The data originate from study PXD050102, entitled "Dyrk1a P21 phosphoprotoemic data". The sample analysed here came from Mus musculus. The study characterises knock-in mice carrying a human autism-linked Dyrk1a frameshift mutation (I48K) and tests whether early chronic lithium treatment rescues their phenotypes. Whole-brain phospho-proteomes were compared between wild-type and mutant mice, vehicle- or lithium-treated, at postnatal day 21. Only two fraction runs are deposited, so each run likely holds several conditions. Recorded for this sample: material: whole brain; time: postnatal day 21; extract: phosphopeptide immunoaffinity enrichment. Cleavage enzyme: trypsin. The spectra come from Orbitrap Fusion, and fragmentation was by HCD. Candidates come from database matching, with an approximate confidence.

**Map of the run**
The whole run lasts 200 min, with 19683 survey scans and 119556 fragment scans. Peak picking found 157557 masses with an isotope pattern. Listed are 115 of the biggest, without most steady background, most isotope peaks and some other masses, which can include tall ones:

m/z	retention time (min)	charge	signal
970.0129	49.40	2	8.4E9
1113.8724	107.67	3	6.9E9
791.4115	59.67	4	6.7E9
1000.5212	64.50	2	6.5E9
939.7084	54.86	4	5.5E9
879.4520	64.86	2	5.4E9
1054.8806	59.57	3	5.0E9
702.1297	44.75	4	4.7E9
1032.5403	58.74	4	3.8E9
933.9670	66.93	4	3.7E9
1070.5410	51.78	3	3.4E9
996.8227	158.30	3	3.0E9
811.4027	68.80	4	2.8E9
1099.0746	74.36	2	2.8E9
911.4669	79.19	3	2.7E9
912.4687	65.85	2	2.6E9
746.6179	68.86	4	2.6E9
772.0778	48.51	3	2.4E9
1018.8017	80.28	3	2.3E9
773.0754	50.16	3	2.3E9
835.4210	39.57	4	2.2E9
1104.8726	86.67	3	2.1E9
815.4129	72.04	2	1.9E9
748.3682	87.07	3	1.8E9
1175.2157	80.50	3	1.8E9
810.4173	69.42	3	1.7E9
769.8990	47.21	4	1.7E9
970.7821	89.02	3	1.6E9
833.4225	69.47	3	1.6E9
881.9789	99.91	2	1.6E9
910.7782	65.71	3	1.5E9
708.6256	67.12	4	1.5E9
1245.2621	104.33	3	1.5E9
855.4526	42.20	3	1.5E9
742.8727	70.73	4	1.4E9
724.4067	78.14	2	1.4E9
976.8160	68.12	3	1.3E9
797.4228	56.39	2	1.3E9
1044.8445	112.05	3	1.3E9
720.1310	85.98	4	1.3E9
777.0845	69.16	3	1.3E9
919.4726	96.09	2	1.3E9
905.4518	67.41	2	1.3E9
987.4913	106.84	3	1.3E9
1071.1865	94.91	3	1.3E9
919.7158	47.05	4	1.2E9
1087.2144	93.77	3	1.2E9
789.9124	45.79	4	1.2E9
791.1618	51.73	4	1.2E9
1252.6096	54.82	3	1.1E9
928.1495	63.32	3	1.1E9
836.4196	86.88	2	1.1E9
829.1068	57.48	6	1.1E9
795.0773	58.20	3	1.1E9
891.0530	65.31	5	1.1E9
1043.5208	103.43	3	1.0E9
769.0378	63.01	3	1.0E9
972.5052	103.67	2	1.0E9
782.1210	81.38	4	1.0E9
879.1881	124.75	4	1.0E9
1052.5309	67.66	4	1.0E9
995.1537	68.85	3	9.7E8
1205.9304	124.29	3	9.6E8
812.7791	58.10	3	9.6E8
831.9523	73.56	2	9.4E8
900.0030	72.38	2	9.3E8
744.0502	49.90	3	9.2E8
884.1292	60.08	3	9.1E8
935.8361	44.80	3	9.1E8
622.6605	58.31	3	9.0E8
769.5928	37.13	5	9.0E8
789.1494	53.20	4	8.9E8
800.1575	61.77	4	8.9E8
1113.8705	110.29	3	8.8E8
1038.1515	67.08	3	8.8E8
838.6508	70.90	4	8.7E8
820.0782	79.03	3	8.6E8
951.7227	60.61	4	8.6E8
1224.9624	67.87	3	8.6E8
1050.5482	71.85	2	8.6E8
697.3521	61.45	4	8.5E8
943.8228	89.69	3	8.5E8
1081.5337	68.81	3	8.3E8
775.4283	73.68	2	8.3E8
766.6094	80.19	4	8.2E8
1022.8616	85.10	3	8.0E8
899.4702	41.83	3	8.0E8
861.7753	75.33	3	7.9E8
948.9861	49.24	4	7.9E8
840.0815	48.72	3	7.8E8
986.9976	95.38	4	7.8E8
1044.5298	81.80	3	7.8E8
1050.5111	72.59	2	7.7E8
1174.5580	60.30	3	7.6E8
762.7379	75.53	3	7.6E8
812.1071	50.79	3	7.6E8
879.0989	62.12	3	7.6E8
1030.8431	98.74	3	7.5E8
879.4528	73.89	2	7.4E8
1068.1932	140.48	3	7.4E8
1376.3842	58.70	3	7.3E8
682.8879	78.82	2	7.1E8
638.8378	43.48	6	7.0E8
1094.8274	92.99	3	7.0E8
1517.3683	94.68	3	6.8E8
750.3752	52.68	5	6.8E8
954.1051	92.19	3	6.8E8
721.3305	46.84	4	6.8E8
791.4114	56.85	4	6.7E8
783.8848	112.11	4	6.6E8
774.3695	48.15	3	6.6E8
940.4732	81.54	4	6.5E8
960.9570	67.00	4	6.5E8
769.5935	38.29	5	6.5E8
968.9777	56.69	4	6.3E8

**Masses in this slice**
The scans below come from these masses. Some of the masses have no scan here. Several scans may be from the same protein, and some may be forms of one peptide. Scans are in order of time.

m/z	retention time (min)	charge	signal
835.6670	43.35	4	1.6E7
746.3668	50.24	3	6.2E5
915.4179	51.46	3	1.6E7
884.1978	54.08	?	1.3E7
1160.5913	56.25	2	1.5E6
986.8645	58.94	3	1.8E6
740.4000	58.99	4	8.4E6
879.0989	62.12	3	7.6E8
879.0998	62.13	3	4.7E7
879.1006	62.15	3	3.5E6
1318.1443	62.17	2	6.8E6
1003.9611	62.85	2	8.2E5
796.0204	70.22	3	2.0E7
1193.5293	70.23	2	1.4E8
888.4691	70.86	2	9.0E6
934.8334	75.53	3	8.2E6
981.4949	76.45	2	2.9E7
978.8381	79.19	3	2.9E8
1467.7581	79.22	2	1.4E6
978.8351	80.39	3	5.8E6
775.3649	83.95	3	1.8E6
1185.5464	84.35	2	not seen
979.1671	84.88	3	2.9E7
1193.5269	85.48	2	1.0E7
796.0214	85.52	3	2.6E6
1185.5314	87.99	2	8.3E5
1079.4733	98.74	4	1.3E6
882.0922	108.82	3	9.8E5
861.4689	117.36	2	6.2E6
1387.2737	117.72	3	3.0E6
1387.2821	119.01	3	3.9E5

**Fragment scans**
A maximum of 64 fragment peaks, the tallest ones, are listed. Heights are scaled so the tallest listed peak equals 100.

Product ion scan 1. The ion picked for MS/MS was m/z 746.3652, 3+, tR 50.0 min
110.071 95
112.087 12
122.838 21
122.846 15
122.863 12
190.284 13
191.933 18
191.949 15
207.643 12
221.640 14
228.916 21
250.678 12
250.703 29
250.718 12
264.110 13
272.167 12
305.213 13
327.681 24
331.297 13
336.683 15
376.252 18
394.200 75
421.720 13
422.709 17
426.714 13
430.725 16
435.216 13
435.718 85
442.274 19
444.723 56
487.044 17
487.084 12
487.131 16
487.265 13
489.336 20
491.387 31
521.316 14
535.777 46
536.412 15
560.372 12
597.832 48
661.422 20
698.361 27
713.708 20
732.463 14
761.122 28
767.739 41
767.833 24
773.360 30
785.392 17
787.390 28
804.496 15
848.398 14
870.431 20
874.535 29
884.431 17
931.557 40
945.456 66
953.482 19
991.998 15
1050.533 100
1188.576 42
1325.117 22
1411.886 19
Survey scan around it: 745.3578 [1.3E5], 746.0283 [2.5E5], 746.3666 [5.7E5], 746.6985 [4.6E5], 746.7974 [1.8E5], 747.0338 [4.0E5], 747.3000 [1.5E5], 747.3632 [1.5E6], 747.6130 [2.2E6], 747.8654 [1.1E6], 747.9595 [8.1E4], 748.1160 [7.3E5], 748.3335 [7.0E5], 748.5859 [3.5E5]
Top hit: not identified

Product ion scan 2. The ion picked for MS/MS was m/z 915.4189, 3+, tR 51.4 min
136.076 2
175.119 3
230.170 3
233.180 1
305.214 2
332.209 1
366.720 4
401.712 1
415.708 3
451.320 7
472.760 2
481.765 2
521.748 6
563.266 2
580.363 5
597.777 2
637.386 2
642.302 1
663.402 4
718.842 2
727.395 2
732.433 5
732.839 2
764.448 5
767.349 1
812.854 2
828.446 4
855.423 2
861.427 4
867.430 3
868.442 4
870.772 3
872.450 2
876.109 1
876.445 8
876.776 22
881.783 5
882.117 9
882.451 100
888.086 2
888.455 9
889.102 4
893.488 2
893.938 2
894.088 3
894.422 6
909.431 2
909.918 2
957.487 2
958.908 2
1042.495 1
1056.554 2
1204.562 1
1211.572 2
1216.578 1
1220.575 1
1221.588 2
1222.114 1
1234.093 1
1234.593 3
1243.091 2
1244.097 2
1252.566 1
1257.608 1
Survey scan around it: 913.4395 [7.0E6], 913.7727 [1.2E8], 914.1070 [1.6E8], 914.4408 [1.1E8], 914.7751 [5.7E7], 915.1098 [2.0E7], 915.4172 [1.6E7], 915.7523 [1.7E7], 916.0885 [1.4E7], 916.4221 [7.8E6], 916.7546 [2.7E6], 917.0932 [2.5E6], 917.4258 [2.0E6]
Top hit: [+304.2071]-TTRS[+79.9663]PDTSAYC[+57.0215]YETM[+15.9949]EK[+304.2071], probability 0.98
Source protein: Microtubule-associated protein 1B (Map1b, P14873)
Interpreted peaks: 451.320 y1; 521.748 b6++; 894.422 p-CH4SO+++ 13C; 732.433 b4-H3PO4; 580.363 y2; 764.448 y4-CH4SO; 663.402 y3-CH4SO; 366.720 b4-H3PO4++; 828.446 y4; 415.708 b4++; 894.088 p-CH4SO+++; 1056.554 y6-CH4SO; 136.076 imm(Y); 812.854 b11++; 305.214 whole tag; 893.488 y5-CH4SO; 563.266 b7-H2O++; 957.487 y5; 958.908 b13++; 732.839 b10++; 472.760 b6-H3PO4++; 909.918 b13-H3PO4++; 727.395 y3; 1042.495 b6; 332.209 b3++; 1216.578 y7-CH4SO; 642.302 b9-H2O++

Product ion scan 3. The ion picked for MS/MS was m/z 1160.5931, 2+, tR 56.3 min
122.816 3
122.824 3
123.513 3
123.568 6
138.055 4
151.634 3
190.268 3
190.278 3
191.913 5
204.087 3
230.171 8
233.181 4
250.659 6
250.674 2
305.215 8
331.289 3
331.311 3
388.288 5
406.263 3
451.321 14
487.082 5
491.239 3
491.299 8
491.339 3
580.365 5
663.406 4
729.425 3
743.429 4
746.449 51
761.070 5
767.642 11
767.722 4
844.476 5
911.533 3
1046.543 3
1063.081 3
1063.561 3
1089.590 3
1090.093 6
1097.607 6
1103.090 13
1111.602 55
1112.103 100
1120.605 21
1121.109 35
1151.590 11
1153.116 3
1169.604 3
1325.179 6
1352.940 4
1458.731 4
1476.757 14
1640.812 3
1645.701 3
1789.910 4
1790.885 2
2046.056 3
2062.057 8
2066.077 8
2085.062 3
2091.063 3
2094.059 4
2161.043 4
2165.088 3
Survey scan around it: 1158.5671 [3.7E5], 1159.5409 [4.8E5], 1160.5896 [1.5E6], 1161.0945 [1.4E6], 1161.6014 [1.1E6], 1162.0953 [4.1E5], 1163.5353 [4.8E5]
Top hit: [+304.2071]-TTRT[+79.9663]PEVSGYTYEK[+304.2071], probability 0.98
Source protein: Microtubule-associated protein 1B (Map1b, P14873)
Interpreted peaks: 1112.103 p-H3PO4++ 13C; 1111.602 p-H3PO4++; 746.449 b4-H3PO4; 451.321 y1; 1476.757 y10; 1151.590 y7; 305.215 whole tag; 580.365 y2; 844.476 y4; 743.429 y3; 663.406 b3; 1046.543 y6-H2O; 406.263 b1

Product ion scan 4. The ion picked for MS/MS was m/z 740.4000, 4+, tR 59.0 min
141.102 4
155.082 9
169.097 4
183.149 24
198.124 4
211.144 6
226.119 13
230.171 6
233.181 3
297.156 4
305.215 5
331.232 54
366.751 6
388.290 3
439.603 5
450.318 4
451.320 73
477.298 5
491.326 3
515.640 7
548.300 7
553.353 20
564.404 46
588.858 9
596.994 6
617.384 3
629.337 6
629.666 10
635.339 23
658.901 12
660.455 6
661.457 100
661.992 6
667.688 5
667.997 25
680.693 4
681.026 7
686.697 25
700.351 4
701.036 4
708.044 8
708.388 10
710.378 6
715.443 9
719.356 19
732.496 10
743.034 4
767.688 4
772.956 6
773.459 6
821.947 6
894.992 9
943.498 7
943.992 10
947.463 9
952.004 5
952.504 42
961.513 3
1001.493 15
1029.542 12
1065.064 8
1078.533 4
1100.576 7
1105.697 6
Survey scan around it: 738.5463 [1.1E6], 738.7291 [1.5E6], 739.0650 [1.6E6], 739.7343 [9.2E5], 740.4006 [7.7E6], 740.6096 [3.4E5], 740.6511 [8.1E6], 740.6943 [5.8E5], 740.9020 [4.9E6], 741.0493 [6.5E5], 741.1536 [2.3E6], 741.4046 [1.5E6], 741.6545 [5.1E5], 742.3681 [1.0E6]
Top hit: [+304.2071]-RK[+304.2071]PDQT[+79.9663]LDEDDPGAAPLK[+304.2071], probability 0.99
Source protein: Basigin (Bsg, P18572)
Interpreted peaks: 661.457 y3; 451.320 y1; 331.232 y3++; 564.404 y2; 952.504 b11-H3PO4++; 667.997 b11+++; 183.149 PL-CO internal; 553.353 b4++; 719.356 b13+++; 1001.493 b11++; 226.119 PGA internal; 1029.542 b13-H3PO4++; 658.901 b6-H3PO4++; 732.496 y4; 155.082 PG internal; 715.443 b7-H3PO4++; 894.992 b10-H3PO4++; 1065.064 b14-H3PO4++; 548.300 b8+++; 1100.576 b15-H3PO4++; 773.459 b8-H3PO4++ 13C; 821.947 b8++; 211.144 PL internal; 366.751 y4++; 772.956 b8-H3PO4++; 1105.697 b4; 305.215 whole tag; 169.097 AP internal; 297.156 PGAA internal; 700.351 b12+++; 141.102 AP-CO internal; 743.034 b14+++; 1078.533 b13++; 617.384 b5++

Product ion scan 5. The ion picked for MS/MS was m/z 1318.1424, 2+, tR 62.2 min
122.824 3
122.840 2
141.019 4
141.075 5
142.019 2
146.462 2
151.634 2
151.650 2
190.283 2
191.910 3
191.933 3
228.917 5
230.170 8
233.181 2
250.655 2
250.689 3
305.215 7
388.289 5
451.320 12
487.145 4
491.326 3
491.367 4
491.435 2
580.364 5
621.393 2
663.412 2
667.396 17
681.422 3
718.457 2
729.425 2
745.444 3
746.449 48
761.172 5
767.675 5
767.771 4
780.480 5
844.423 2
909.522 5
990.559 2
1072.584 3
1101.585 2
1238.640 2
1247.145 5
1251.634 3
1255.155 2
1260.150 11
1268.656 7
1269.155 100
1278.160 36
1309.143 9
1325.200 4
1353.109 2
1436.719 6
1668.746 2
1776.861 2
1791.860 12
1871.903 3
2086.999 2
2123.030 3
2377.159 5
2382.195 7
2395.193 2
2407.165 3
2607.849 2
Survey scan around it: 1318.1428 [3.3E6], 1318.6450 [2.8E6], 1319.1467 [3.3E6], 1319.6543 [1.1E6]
Top hit: [+304.2071]-TTRT[+79.9663]PEEGGYSYEISEK[+304.2071], probability 0.95
Source protein: Microtubule-associated protein 1B (Map1b, P14873)
Interpreted peaks: 1269.155 p-H3PO4++; 746.449 b4-H3PO4; 667.396 y3; 451.320 y1; 1791.860 y13; 1309.143 p-H2O++; 305.215 whole tag; 1436.719 y10; 580.364 y2; 780.480 y4; 909.522 y5; 1072.584 y6; 1101.585 b7-H3PO4; 663.412 b3; 2086.999 b16-H3PO4; 844.423 b4

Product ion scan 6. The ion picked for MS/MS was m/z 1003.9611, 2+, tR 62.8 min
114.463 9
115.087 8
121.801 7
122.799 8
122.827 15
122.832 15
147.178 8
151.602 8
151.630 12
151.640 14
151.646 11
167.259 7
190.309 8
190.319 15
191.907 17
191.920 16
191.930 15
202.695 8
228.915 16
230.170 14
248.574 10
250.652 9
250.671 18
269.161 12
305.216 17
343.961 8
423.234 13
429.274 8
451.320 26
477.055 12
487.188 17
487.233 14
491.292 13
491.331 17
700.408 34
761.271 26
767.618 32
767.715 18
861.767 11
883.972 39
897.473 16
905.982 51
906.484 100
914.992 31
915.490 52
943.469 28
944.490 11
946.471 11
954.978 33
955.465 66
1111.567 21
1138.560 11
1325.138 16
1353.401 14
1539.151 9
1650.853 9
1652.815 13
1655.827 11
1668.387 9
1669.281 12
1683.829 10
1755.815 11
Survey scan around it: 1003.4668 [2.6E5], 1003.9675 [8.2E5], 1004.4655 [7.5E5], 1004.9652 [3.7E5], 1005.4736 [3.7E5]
Top hit: unknown

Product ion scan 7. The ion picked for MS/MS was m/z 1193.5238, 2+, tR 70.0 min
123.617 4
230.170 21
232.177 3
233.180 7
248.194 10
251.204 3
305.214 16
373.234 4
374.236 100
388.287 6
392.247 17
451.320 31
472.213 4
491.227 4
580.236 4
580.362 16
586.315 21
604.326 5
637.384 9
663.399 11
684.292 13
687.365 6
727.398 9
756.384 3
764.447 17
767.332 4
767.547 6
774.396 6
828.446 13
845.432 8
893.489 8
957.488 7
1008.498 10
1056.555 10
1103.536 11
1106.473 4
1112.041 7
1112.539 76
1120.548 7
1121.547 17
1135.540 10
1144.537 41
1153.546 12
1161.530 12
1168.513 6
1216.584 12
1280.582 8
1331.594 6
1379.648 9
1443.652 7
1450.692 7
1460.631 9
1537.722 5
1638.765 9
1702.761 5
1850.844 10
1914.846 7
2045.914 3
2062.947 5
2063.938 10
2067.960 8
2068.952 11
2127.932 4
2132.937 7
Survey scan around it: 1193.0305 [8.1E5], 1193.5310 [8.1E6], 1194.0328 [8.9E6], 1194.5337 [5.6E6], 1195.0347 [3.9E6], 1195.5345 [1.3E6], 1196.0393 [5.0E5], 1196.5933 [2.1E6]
Against scan 2, the neutral mass is about 358.20 Da lighter. The peaks in common include that scan's y1, y2, y3, y4 and y5. Shifted by that mass: that scan's b6 to 684.292 (b3 here).
Top hit: [+304.2071]-S[+79.9663]PDTSAYC[+57.0215]YETM[+15.9949]EK[+304.2071], probability 0.99
Source protein: Microtubule-associated protein 1B (Map1b, P14873)
Interpreted peaks: 1144.537 p-H3PO4++; 451.320 y1; 586.315 b3-H3PO4; 764.447 y4-CH4SO; 580.362 y2; 305.214 whole tag; 828.446 y4; 684.292 b3; 1216.584 y7-CH4SO; 1161.530 p-CH4SO++; 663.399 y3-CH4SO; 1056.555 y6-CH4SO; 1850.844 y13-CH4SO; 1008.498 b7-H3PO4; 1379.648 y8-CH4SO; 1638.765 y11-CH4SO; 1460.631 b10-H3PO4; 727.398 y3; 893.489 y5-CH4SO; 1280.582 y7; 845.432 b6-H3PO4; 1443.652 y8; 957.488 y5; 1450.692 y9-CH4SO; 1914.846 y13; 1120.548 y6; 774.396 b5-H3PO4; 1331.594 b9-H3PO4; 687.365 b4-H3PO4; 1702.761 y11; 1537.722 y10-CH4SO; 472.213 b1; 767.332 b4-H2O; 1106.473 b7

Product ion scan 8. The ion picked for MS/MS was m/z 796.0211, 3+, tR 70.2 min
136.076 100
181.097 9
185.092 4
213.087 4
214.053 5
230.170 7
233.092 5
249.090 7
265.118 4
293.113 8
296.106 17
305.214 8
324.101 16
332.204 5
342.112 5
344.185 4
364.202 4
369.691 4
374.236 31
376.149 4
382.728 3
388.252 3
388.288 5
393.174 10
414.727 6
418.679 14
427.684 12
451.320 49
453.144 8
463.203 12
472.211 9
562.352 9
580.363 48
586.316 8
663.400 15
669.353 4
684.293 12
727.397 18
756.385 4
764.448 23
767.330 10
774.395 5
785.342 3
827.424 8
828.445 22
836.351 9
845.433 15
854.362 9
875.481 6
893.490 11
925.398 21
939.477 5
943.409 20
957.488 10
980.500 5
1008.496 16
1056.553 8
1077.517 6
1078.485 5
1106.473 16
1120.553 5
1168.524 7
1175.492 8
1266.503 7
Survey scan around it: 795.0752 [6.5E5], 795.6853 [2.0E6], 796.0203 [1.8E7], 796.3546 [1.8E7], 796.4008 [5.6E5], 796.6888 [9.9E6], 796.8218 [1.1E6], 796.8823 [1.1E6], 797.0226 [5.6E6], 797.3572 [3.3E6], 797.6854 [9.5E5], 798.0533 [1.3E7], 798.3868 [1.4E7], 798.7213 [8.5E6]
Same neutral mass as scan 7, in a different charge state and at about the same time. Shared peaks include scan 7's b3, b7, y1, y2, y3, y4, y5 and y6.
Top hit: [+304.2071]-S[+79.9663]PDTSAYC[+57.0215]YETM[+15.9949]EK[+304.2071], probability 0.99
Source protein: Microtubule-associated protein 1B (Map1b, P14873)
Interpreted peaks: 136.076 imm(Y); 451.320 y1; 580.363 y2; 764.448 y4-CH4SO; 828.445 y4; 925.398 b6-H2O; 943.409 b6; 727.397 y3; 296.106 YC[+57.0215]-CO internal; 1106.473 b7; 324.101 YC[+57.0215] internal; 1008.496 b7-H3PO4; 845.433 b6-H3PO4; 663.400 y3-CH4SO; 684.293 b3; 893.490 y5-CH4SO; 957.488 y5; 767.330 b4-H2O; 562.352 y2-H2O; 472.211 b1; 854.362 b5-H2O; 1056.553 y6-CH4SO; 305.214 whole tag; 586.316 b3-H3PO4; 453.144 C[+57.0215]YE internal; 293.113 YE internal; 1168.524 b8-H3PO4; 249.090 TM[+15.9949] internal; 1266.503 b8; 414.727 y4++; 1120.553 y6; 774.395 b5-H3PO4; 1078.485 a7; 332.204 y3-CH4SO++; 939.477 y5-H2O; 364.202 y3++; 265.118 YE-CO internal; 185.092 PD-CO internal; 213.087 PD internal; 382.728 y4-CH4SO++; 785.342 b4

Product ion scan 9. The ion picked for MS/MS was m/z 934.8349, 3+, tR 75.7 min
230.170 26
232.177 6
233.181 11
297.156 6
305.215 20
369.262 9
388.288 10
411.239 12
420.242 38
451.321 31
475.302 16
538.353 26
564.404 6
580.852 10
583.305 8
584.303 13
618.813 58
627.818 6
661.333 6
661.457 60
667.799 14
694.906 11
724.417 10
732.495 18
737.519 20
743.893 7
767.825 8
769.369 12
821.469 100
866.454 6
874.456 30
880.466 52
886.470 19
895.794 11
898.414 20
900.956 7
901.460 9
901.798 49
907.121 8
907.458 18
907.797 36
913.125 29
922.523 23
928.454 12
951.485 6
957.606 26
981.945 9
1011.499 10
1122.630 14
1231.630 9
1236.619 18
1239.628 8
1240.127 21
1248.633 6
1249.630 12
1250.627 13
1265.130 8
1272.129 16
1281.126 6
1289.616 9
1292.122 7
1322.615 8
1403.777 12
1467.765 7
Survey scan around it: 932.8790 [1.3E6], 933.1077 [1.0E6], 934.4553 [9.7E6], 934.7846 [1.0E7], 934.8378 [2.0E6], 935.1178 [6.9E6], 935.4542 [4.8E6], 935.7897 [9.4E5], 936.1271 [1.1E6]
Against scan 4, the neutral mass is about 156.09 Da lighter. Recurring here: that scan's y1, y2, y3 and y4. Moved by the same mass, divided by the ion's charge: scan 4's b4++ to 475.302 (b3++ here), b8++ to 743.893 (b7++ here).
Top hit: [+304.2071]-K[+304.2071]PDQT[+79.9663]LDEDDPGAAPLK[+304.2071], probability 0.99
Source protein: Basigin (Bsg, P18572)
Interpreted peaks: 661.457 y3; 451.321 y1; 874.456 b10-H3PO4++; 957.606 y7; 305.215 whole tag; 737.519 b1; 732.495 y4; 475.302 b3++; 694.906 b7-H3PO4++; 580.852 b5-H3PO4++; 369.262 b1++; 743.893 b7++; 564.404 y2; 951.485 b12-H3PO4++; 297.156 PGAA internal

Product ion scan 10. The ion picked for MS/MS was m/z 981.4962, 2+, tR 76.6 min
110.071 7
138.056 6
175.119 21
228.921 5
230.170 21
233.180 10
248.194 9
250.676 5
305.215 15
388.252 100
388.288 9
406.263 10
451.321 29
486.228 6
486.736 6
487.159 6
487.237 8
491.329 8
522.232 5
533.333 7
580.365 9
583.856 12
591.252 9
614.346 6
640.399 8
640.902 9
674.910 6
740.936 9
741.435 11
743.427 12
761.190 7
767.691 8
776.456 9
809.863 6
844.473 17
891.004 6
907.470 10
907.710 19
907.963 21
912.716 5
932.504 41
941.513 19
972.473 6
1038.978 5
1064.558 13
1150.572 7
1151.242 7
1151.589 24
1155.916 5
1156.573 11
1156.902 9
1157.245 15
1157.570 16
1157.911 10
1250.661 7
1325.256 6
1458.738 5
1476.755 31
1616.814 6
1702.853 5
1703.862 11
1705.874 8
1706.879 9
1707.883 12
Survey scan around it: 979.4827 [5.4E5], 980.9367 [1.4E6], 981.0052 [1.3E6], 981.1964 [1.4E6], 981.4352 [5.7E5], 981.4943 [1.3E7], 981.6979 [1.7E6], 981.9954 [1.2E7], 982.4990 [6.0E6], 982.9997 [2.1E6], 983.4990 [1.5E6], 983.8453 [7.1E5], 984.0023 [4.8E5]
Compared with scan 3, this peptide measures about 358.19 Da lighter. Recurring here: that scan's y1, y2, y3, y4, y7 and y10.
Top hit: [+304.2071]-T[+79.9663]PEVSGYTYEK[+304.2071], probability 0.99
Source protein: Microtubule-associated protein 1B (Map1b, P14873)
Interpreted peaks: 932.504 p-H3PO4++; 1476.755 y10; 451.321 y1; 1151.589 y7; 844.473 y4; 305.215 whole tag; 1064.558 y6; 743.427 y3; 580.365 y2; 1250.661 y8; 614.346 b3-H3PO4; 486.228 b1; 1458.738 y10-H2O

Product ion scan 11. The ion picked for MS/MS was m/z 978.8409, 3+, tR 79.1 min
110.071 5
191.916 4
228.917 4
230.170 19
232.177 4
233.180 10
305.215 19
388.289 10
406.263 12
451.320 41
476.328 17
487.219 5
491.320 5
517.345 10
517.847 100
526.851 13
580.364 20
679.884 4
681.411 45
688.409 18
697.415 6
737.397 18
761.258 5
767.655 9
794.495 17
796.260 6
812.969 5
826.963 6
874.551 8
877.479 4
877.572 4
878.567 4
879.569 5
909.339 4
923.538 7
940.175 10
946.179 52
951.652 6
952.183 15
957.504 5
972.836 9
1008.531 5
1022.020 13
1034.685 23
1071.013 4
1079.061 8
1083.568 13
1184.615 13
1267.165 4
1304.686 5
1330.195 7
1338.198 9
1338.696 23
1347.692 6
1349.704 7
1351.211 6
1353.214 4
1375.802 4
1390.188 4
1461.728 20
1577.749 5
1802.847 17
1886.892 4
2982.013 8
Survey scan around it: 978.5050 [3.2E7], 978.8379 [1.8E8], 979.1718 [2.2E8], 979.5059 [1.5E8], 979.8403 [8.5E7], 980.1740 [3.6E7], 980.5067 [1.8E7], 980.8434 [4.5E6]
Top hit: [+304.2071]-TIK[+304.2071]T[+79.9663]PEDGGYTC[+57.0215]EITEK[+304.2071], probability 0.99
Source protein: Microtubule-associated protein 1B (Map1b, P14873)
Interpreted peaks: 517.847 b4-H3PO4++; 946.179 p-H3PO4+++; 681.411 y3; 451.320 y1; 1034.685 b4-H3PO4; 580.364 y2; 1461.728 y10; 305.215 whole tag; 688.409 b7-H3PO4++; 737.397 b7++; 1802.847 y13; 794.495 y4; 476.328 b3++; 1022.020 b13-H3PO4++; 1083.568 y6; 1184.615 y7; 406.263 b1; 972.836 p-H2O+++; 923.538 y5; 1347.692 y8; 826.963 b10-H3PO4++; 951.652 b3; 957.504 b12-H3PO4++; 1375.802 b7-H3PO4; 679.884 b6++; 877.479 b11-H3PO4++; 1071.013 b13++

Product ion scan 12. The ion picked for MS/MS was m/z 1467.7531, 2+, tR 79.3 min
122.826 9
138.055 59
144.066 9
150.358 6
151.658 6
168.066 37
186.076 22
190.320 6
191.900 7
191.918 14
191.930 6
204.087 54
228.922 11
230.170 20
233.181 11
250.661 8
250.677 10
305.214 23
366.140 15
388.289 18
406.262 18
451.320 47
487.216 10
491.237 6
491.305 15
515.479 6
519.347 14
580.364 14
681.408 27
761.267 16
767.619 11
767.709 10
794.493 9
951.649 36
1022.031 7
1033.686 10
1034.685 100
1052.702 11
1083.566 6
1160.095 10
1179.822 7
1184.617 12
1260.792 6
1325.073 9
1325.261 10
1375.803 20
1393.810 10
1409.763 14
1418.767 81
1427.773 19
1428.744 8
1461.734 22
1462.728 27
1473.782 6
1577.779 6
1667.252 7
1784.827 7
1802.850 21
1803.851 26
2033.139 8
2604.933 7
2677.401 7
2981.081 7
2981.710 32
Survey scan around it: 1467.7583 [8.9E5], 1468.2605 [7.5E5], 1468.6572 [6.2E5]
The same neutral mass as scan 11, in a different charge state and at about the same time. Shared peaks include scan 11's y1, y2, y3, y4, y6, y7, y10 and y13.
Top hit: [+304.2071]-TIK[+304.2071]T[+79.9663]PEDGGYTC[+57.0215]EITEK[+304.2071], probability 0.99
Source protein: Microtubule-associated protein 1B (Map1b, P14873)
Interpreted peaks: 1034.685 b4-H3PO4; 1418.767 p-H3PO4++; 451.320 y1; 951.649 b3; 1462.728 y10 13C; 681.408 y3; 1803.851 y13 13C; 305.214 whole tag; 1461.734 y10; 1802.850 y13; 1375.803 b7-H3PO4; 406.262 b1; 519.347 b2; 580.364 y2; 1184.617 y7; 794.493 y4; 1022.031 b13-H3PO4++; 1784.827 y13-H2O; 1260.792 b6-H3PO4; 1083.566 y6; 1473.782 b7

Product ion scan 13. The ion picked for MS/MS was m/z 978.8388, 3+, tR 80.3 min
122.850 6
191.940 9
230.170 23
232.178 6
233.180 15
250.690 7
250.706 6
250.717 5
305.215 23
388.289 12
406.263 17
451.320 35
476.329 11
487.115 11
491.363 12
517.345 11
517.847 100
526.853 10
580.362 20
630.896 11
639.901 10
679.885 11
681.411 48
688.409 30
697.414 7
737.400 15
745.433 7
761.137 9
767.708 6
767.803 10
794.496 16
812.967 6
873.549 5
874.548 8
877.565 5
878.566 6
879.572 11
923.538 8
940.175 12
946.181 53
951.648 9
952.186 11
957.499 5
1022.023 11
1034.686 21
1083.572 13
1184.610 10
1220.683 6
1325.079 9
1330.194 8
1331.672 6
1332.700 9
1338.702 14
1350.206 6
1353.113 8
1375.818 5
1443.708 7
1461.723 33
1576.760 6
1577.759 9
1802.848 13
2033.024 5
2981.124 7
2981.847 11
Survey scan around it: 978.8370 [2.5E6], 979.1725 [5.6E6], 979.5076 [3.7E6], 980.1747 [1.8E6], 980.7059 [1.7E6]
The same neutral mass as scan 12, in a different charge state. Recurring here: that scan's y1, y2, y3, y4, y6, y7, y10 and y13.
Top hit: [+304.2071]-TIK[+304.2071]T[+79.9663]PEDGGYTC[+57.0215]EITEK[+304.2071], probability 0.99
Source protein: Microtubule-associated protein 1B (Map1b, P14873)
Interpreted peaks: 517.847 b4-H3PO4++; 946.181 p-H3PO4+++; 681.411 y3; 451.320 y1; 1461.723 y10; 688.409 b7-H3PO4++; 305.215 whole tag; 1034.686 b4-H3PO4; 580.362 y2; 406.263 b1; 794.496 y4; 737.400 b7++; 1083.572 y6; 1802.848 y13; 476.329 b3++; 630.896 b6-H3PO4++; 1022.023 b13-H3PO4++; 679.885 b6++; 1184.610 y7; 1577.759 y11 13C; 951.648 b3; 923.538 y5; 1443.708 y10-H2O; 745.433 b9-H3PO4++; 1576.760 y11; 1375.818 b7-H3PO4; 957.499 b12-H3PO4++

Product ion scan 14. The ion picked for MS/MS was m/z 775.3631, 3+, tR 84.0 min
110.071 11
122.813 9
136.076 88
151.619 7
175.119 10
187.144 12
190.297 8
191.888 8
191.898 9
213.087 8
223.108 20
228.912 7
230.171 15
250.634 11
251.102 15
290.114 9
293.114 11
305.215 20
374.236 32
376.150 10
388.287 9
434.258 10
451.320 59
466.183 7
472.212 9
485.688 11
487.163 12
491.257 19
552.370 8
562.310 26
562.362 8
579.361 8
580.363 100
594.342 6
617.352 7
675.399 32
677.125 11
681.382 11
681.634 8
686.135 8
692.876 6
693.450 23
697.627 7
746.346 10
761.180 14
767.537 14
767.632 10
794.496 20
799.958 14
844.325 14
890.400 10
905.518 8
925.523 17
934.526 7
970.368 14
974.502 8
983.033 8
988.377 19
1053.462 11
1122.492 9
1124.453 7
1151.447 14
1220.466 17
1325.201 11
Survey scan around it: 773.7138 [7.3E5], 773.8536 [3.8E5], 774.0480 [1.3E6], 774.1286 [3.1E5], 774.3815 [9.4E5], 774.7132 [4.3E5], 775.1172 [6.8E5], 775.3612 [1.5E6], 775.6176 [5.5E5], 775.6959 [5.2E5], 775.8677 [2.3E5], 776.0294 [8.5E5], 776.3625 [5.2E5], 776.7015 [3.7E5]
Top hit: [+304.2071]-S[+79.9663]PC[+57.0215]DSGYSYETIEK[+304.2071], probability 0.99
Source protein: Microtubule-associated protein 1B (Map1b, P14873)
Interpreted peaks: 580.363 y2; 136.076 imm(Y); 451.320 y1; 693.450 y3; 794.496 y4; 223.108 YS-CO internal; 305.215 whole tag; 988.377 b6; 1220.466 b8-H2O; 251.102 YS internal; 970.368 b6-H2O; 1151.447 b7; 844.325 b4; 293.114 YE internal; 1053.462 b7-H3PO4; 890.400 b6-H3PO4; 746.346 b4-H3PO4; 472.212 b1

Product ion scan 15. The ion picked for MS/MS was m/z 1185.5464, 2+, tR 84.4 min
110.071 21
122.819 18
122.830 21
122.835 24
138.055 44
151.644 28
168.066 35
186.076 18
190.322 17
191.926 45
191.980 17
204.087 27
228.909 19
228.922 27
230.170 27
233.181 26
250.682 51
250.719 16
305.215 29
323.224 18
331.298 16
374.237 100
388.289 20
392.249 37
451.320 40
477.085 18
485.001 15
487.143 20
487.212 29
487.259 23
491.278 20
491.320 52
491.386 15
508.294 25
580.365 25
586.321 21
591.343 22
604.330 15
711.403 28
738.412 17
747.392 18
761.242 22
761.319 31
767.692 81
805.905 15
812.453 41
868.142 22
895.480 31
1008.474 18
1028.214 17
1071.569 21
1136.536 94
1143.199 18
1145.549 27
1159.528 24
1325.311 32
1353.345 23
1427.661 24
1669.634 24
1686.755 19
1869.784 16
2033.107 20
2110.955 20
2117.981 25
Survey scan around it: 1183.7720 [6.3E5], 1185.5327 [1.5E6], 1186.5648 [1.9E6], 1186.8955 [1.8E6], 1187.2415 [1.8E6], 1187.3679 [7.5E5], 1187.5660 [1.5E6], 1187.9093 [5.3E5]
Top hit: [+304.2071]-SPDT[+79.9663]SAYC[+57.0215]YETMEK[+304.2071], probability 0.40; [+304.2071]-SPDTS[+79.9663]AYC[+57.0215]YETMEK[+304.2071], probability 0.30; [+304.2071]-S[+79.9663]PDTSAYC[+57.0215]YETMEK[+304.2071], probability 0.20
Same sequence; the site is what is uncertain.
Source protein: Microtubule-associated protein 1B (Map1b, P14873)
Interpreted peaks for the first candidate: 1136.536 p-H3PO4++; 812.453 y4; 451.320 y1; 392.249 b1; 305.215 whole tag; 711.403 y3; 580.365 y2; 1427.661 y8; 586.321 b3-H2O; 604.330 b3

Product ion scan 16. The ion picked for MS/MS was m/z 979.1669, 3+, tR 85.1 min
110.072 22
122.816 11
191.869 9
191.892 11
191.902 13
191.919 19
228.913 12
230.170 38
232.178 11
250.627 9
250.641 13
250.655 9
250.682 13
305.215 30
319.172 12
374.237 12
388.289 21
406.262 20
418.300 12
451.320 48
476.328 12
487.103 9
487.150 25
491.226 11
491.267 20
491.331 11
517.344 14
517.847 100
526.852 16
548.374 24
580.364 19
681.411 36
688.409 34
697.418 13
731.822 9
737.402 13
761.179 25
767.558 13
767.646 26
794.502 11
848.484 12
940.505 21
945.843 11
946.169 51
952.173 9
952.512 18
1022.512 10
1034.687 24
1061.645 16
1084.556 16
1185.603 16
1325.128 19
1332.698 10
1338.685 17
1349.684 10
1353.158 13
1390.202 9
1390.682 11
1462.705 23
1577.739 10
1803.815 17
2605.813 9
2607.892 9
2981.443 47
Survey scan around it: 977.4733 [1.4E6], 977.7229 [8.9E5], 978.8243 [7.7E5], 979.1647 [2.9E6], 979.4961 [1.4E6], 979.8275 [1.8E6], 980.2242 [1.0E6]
Top hit: [+304.2071]-TIK[+304.2071]T[+79.9663]PEDGGYTC[+57.0215]EITEK[+304.2071] via the M+1 peak, probability 0.95
Source protein: Microtubule-associated protein 1B (Map1b, P14873)
Interpreted peaks: 517.847 b4-H3PO4++; 451.320 y1; 681.411 y3; 688.409 b7-H3PO4++; 305.215 whole tag; 1034.687 b4-H3PO4; 406.262 b1; 580.364 y2; 737.402 b7++; 476.328 b3++; 794.502 y4

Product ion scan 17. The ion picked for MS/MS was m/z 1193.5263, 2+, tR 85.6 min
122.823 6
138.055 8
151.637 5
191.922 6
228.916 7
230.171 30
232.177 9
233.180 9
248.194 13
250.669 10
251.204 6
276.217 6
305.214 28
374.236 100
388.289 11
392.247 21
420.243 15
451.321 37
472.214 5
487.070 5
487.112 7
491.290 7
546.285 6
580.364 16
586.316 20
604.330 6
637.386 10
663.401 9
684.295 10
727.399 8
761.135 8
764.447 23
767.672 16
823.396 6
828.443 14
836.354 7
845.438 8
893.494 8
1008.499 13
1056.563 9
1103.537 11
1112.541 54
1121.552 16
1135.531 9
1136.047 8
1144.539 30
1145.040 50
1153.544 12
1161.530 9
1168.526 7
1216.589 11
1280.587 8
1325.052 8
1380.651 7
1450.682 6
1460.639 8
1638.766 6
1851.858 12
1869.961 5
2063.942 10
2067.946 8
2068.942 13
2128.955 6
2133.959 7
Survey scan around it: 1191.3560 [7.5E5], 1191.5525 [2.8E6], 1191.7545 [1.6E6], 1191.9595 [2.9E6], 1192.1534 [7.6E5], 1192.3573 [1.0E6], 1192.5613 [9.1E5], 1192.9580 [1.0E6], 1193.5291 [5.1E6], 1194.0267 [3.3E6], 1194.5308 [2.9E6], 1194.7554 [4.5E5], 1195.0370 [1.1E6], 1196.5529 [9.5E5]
Same neutral mass as scan 8, at another charge, but 15 min later. Recurring here: scan 8's b1, b3, y1, y2, y3 and y4.
Top hit: [+304.2071]-S[+79.9663]PDTSAYC[+57.0215]YETM[+15.9949]EK[+304.2071], probability 0.99
Source protein: Microtubule-associated protein 1B (Map1b, P14873)
Interpreted peaks: 1145.040 p-H3PO4++ 13C; 451.321 y1; 1144.539 p-H3PO4++; 305.214 whole tag; 764.447 y4-CH4SO; 586.316 b3-H3PO4; 580.364 y2; 828.443 y4; 1008.499 b7-H3PO4; 1103.537 y6-NH3; 1216.589 y7-CH4SO; 684.295 b3; 663.401 y3-CH4SO; 1161.530 p-CH4SO++; 1056.563 y6-CH4SO; 893.494 y5-CH4SO; 845.438 b6-H3PO4; 1280.587 y7; 1460.639 b10-H3PO4; 727.399 y3; 1168.526 b8-H3PO4; 1450.682 y9-CH4SO; 1638.766 y11-CH4SO; 472.214 b1

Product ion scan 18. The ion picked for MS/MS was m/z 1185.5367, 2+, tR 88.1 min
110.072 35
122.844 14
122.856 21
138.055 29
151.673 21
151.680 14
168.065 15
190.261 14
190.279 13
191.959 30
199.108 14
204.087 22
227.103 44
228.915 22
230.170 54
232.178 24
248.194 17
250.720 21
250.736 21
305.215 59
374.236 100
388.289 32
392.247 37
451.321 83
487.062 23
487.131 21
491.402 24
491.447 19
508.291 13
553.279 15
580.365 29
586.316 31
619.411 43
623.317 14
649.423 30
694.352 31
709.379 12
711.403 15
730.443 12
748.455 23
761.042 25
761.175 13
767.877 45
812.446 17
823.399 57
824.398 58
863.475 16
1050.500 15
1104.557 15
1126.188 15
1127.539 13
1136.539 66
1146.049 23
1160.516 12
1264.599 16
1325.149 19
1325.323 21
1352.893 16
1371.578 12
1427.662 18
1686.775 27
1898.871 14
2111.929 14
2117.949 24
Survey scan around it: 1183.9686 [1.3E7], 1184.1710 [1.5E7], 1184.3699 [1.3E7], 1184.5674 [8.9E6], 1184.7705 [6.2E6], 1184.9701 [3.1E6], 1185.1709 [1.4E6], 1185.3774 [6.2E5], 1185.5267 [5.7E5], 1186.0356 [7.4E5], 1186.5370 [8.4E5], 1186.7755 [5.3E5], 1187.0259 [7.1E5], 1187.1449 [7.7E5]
Compared with scan 7, this peptide measures about 15.97 Da lighter. Shared peaks include that scan's y1 and y2. Shifted by that mass: scan 7's y6 to 1104.557, y7 to 1264.599, y8 to 1427.662, y11 to 1686.775, y13 to 1898.871.
Top hit: [+304.2071]-S[+79.9663]PDTSAYC[+57.0215]YETMEK[+304.2071], probability 0.99
Source protein: Microtubule-associated protein 1B (Map1b, P14873)
Interpreted peaks: 451.321 y1; 1136.539 p-H3PO4++; 305.215 whole tag; 586.316 b3-H3PO4; 580.365 y2; 1686.775 y11; 1427.662 y8; 812.446 y4; 1264.599 y7; 1104.557 y6; 711.403 y3; 1898.871 y13

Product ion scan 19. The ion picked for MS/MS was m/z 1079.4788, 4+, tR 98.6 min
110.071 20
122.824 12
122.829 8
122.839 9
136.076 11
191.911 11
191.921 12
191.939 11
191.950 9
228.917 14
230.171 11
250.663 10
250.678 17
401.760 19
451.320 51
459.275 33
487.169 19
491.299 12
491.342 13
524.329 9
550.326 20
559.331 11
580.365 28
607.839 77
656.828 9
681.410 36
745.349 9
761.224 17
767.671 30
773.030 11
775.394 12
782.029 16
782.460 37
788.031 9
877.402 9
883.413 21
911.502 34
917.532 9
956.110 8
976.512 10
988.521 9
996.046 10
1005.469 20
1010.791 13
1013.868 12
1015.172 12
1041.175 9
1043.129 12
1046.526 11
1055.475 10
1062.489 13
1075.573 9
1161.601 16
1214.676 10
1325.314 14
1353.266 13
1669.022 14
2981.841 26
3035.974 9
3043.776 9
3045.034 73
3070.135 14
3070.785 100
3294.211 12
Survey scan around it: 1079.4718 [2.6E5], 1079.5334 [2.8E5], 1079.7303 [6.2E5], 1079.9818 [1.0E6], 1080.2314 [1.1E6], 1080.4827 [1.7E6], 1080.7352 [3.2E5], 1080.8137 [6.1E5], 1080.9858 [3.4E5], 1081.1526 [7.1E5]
Top hit: [+304.2071]-RLLDDISNGYDDTEDGGHTLGDC[+57.0215]S[+79.9663]YSYETTEK[+304.2071], probability 0.30; [+304.2071]-RLLDDISNGYDDTEDGGHT[+79.9663]LGDC[+57.0215]SYSYETTEK[+304.2071], probability 0.20; [+304.2071]-RLLDDISNGYDDT[+79.9663]EDGGHTLGDC[+57.0215]SYSYETTEK[+304.2071], probability 0.15; [+304.2071]-RLLDDISNGY[+79.9663]DDTEDGGHTLGDC[+57.0215]SYSYETTEK[+304.2071], probability 0.10; other, probability 0.25
Same sequence; the site is what is uncertain.
Source protein: Microtubule-associated protein 1B (Map1b, P14873), if the peptide is right
Interpreted peaks for the first candidate: 607.839 b8-NH3++; 451.320 y1; 782.460 y4; 681.410 y3; 911.502 y5; 459.275 b5++; 580.365 y2; 550.326 b7-H2O++; 110.071 imm(H); 1005.469 b15-NH3++; 401.760 b4++; 1161.601 y7; 1062.489 b17-NH3++; 775.394 b11-NH3++; 559.331 b7++; 136.076 imm(Y); 1214.676 b8-NH3; 917.532 b5

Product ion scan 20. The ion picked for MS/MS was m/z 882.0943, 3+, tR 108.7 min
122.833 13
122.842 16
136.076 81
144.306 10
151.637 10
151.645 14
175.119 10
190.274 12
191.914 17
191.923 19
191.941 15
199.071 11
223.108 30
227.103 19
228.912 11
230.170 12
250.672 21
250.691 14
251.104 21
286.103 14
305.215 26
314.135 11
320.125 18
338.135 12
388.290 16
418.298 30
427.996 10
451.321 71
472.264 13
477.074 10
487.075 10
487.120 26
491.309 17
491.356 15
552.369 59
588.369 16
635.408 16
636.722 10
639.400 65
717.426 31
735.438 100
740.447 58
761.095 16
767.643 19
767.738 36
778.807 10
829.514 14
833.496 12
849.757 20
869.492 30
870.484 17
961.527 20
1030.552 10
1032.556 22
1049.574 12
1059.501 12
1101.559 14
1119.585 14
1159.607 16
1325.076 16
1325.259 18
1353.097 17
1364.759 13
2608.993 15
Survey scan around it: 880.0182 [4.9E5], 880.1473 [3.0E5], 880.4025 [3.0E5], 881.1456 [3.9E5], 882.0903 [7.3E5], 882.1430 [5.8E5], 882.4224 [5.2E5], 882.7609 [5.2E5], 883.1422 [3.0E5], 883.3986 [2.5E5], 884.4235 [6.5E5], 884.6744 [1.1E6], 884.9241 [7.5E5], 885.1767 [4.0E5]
Top hit: [+304.2071]-ITS[+79.9663]FPESESYSYETSTK[+304.2071], probability 0.85; [+304.2071]-IT[+79.9663]SFPESESYSYETSTK[+304.2071], probability 0.15
Same sequence; the site is what is uncertain.
Source protein: Microtubule-associated protein 1B (Map1b, P14873)
Interpreted peaks for the first candidate: 735.438 b4-H3PO4; 136.076 imm(Y); 451.321 y1; 639.400 y3; 552.369 y2; 740.447 y4; 869.492 y5; 223.108 SY-CO internal; 418.298 b1; 305.215 whole tag; 1032.556 y6; 251.104 SY internal; 961.527 b6-H3PO4; 227.103 PE internal; 320.125 SYS-H2O internal; 588.369 b3-H3PO4; 491.356 a2; 1119.585 y7; 1059.501 b6; 338.135 SYS internal; 314.135 PES internal

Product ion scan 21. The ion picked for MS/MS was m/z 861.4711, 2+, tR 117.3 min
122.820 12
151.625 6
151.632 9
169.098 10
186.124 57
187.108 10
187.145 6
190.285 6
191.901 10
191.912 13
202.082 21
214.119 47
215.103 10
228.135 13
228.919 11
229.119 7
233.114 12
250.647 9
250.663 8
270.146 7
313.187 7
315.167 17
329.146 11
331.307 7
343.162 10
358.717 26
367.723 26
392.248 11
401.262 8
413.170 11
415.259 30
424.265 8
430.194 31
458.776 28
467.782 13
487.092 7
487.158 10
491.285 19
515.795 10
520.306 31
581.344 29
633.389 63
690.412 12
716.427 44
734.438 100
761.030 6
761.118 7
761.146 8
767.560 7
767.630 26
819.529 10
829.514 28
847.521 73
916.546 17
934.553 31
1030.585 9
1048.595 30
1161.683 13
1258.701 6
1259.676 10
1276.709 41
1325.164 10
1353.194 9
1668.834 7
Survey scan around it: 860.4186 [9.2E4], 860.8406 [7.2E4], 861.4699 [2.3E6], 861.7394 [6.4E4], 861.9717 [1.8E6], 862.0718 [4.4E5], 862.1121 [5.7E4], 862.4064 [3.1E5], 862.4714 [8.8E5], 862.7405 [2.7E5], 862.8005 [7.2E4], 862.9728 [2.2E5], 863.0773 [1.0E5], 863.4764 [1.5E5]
Top hit: [+304.2071]-SQLTISNLDVNVD, probability 0.99
Source protein: Basigin (Bsg, P18572)
Interpreted peaks: 734.438 b4; 847.521 b5; 633.389 b3; 186.124 VN-CO internal; 214.119 VN internal; 716.427 b4-H2O; 1276.709 b9; 520.306 b2; 934.553 b6; 430.194 SNLD internal; 1048.595 b7; 415.259 LTIS internal; 829.514 b5-H2O; 202.082 SN internal; 315.167 ISN internal; 916.546 b6-H2O; 228.135 NL internal; 1161.683 b8; 233.114 y2; 392.248 b1; 329.146 y3-H2O; 343.162 NLD internal; 1259.676 b9-NH3; 819.529 a5; 215.103 y2-H2O; 1030.585 b7-H2O; 229.119 LD internal; 313.187 VNV internal; 1258.701 b9-H2O

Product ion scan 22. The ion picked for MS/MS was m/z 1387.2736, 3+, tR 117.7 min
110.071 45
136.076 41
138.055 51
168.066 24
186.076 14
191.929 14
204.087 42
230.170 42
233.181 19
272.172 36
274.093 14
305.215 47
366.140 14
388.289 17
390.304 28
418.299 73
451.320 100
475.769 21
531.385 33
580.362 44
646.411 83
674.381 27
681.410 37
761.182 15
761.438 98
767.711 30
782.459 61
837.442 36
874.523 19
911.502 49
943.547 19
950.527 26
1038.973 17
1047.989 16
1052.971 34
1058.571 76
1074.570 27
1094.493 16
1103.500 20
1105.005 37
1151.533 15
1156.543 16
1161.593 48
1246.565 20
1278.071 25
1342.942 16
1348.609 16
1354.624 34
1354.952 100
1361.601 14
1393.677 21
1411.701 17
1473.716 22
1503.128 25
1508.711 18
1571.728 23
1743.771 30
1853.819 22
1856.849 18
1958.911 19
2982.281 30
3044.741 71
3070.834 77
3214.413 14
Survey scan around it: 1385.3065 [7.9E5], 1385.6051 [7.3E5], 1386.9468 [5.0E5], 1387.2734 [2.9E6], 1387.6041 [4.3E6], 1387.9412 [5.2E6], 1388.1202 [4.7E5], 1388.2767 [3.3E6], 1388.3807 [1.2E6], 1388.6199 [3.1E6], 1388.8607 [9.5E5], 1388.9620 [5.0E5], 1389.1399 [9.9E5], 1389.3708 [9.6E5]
Top hit: [+304.2071]-LLDDIS[+79.9663]N[+0.9840]GYDDTEDGGHTLGDC[+57.0215]SYSYETTEK[+304.2071], probability 0.90
Source protein: Microtubule-associated protein 1B (Map1b, P14873)
Interpreted peaks: 1354.952 p-H3PO4+++ 13C; 451.320 y1; 761.438 b4; 646.411 b3; 1058.571 b7-H3PO4; 418.299 b1; 782.459 y4; 911.502 y5; 1161.593 y7; 305.215 whole tag; 110.071 imm(H); 580.362 y2; 136.076 imm(Y); 1105.005 y17++; 681.410 y3; 1354.624 p-H3PO4+++; 1052.971 b17-H3PO4++; 531.385 b2; 1743.771 y12; 390.304 a1; 1074.570 y6; 1571.728 y10; 1853.819 b14-H3PO4; 1393.677 b10-H3PO4; 1103.500 b18-H3PO4++; 874.523 b5; 943.547 b6-H3PO4; 1508.711 b11-H3PO4; 1856.849 y13; 1038.973 y15-H2O++; 1411.701 y9; 1156.543 b7; 1047.989 y15++

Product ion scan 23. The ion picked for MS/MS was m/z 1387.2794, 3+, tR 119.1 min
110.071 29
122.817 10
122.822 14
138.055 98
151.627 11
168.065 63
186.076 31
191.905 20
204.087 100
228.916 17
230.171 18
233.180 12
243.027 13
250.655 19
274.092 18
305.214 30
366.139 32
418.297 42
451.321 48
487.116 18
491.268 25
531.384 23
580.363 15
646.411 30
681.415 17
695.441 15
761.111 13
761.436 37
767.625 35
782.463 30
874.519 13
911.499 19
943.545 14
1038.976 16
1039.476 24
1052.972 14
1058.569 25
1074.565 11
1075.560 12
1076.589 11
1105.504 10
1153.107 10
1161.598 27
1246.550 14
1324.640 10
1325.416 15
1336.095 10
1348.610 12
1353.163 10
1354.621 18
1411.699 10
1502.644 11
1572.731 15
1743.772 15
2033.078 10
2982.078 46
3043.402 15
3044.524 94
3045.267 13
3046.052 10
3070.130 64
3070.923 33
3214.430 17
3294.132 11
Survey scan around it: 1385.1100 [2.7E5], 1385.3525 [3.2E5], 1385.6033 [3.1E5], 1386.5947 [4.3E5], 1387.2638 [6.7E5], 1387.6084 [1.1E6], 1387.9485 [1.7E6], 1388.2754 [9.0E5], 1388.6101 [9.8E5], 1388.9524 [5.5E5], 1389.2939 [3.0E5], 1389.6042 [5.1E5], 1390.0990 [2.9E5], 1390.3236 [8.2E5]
The same precursor as scan 22. The peaks in common include scan 22's y2, y3, y4, y5, y6, y7, y9 and y12.
Top hit: [+304.2071]-LLDDIS[+79.9663]N[+0.9840]GYDDTEDGGHTLGDC[+57.0215]SYSYETTEK[+304.2071], probability 0.90
Source protein: Microtubule-associated protein 1B (Map1b, P14873)
Interpreted peaks: 451.321 y1; 418.297 b1; 761.436 b4; 782.463 y4; 305.214 whole tag; 646.411 b3; 110.071 imm(H); 1161.598 y7; 1058.569 b7-H3PO4; 1039.476 y15-NH3++; 531.384 b2; 911.499 y5; 1354.621 p-H3PO4+++; 681.415 y3; 1038.976 y15-H2O++; 1743.772 y12; 580.363 y2; 1052.972 b17-H3PO4++; 943.545 b6-H3PO4; 874.519 b5; 1075.560 y6 13C; 1074.565 y6; 1502.644 y24++; 1411.699 y9; 1324.640 y8

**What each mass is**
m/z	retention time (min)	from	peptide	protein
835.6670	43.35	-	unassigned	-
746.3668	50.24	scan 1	unassigned	-
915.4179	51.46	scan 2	[+304.2071]-TTRS[+79.9663]PDTSAYC[+57.0215]YETM[+15.9949]EK[+304.2071]	Map1b
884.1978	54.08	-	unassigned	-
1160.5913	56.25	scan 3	[+304.2071]-TTRT[+79.9663]PEVSGYTYEK[+304.2071]	Map1b
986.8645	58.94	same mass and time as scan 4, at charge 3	[+304.2071]-RK[+304.2071]PDQT[+79.9663]LDEDDPGAAPLK[+304.2071]	Bsg
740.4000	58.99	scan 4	[+304.2071]-RK[+304.2071]PDQT[+79.9663]LDEDDPGAAPLK[+304.2071]	Bsg
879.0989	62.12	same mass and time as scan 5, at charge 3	[+304.2071]-TTRT[+79.9663]PEEGGYSYEISEK[+304.2071]	Map1b
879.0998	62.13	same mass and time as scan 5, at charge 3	[+304.2071]-TTRT[+79.9663]PEEGGYSYEISEK[+304.2071]	Map1b
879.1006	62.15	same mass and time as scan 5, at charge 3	[+304.2071]-TTRT[+79.9663]PEEGGYSYEISEK[+304.2071]	Map1b
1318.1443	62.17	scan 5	[+304.2071]-TTRT[+79.9663]PEEGGYSYEISEK[+304.2071]	Map1b
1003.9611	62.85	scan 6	unassigned	-
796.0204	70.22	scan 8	[+304.2071]-S[+79.9663]PDTSAYC[+57.0215]YETM[+15.9949]EK[+304.2071]	Map1b
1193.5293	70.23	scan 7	[+304.2071]-S[+79.9663]PDTSAYC[+57.0215]YETM[+15.9949]EK[+304.2071]	Map1b
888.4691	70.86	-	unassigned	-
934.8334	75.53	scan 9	[+304.2071]-K[+304.2071]PDQT[+79.9663]LDEDDPGAAPLK[+304.2071]	Bsg
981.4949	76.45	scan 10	[+304.2071]-T[+79.9663]PEVSGYTYEK[+304.2071]	Map1b
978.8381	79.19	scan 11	[+304.2071]-TIK[+304.2071]T[+79.9663]PEDGGYTC[+57.0215]EITEK[+304.2071]	Map1b
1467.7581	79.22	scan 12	[+304.2071]-TIK[+304.2071]T[+79.9663]PEDGGYTC[+57.0215]EITEK[+304.2071]	Map1b
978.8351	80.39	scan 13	[+304.2071]-TIK[+304.2071]T[+79.9663]PEDGGYTC[+57.0215]EITEK[+304.2071]	Map1b
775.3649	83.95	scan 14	[+304.2071]-S[+79.9663]PC[+57.0215]DSGYSYETIEK[+304.2071]	Map1b
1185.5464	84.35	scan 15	[+304.2071]-SPDT[+79.9663]SAYC[+57.0215]YETMEK[+304.2071] (site uncertain)	Map1b
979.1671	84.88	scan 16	[+304.2071]-TIK[+304.2071]T[+79.9663]PEDGGYTC[+57.0215]EITEK[+304.2071] via the M+1 peak	Map1b
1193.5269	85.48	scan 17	[+304.2071]-S[+79.9663]PDTSAYC[+57.0215]YETM[+15.9949]EK[+304.2071]	Map1b
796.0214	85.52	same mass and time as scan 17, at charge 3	[+304.2071]-S[+79.9663]PDTSAYC[+57.0215]YETM[+15.9949]EK[+304.2071]	Map1b
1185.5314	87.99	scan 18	[+304.2071]-S[+79.9663]PDTSAYC[+57.0215]YETMEK[+304.2071]	Map1b
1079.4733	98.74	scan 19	[+304.2071]-RLLDDISNGYDDTEDGGHTLGDC[+57.0215]S[+79.9663]YSYETTEK[+304.2071] (only a guess)	Map1b, if the peptide is right
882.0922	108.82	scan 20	[+304.2071]-ITS[+79.9663]FPESESYSYETSTK[+304.2071] (site uncertain)	Map1b
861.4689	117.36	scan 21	[+304.2071]-SQLTISNLDVNVD	Bsg
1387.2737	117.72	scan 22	[+304.2071]-LLDDIS[+79.9663]N[+0.9840]GYDDTEDGGHTLGDC[+57.0215]SYSYETTEK[+304.2071]	Map1b
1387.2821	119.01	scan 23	[+304.2071]-LLDDIS[+79.9663]N[+0.9840]GYDDTEDGGHTLGDC[+57.0215]SYSYETTEK[+304.2071]	Map1b

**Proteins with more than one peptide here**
- Scans 2, 3, 5, 7, 8, 10, 11, 12, 13, 14, 15, 16, 17, 18, 20, 22 and 23: 9 peptides of Microtubule-associated protein 1B (Map1b, P14873). These scans cover residues 1911-1972 and 1979-2043 of its 2464 residues. Scan 19 may belong here too.
- Scans 4, 9 and 21: 3 peptides of Basigin (Bsg, P18572). These scans cover residues 287-299 and 353-370 of its 389 residues.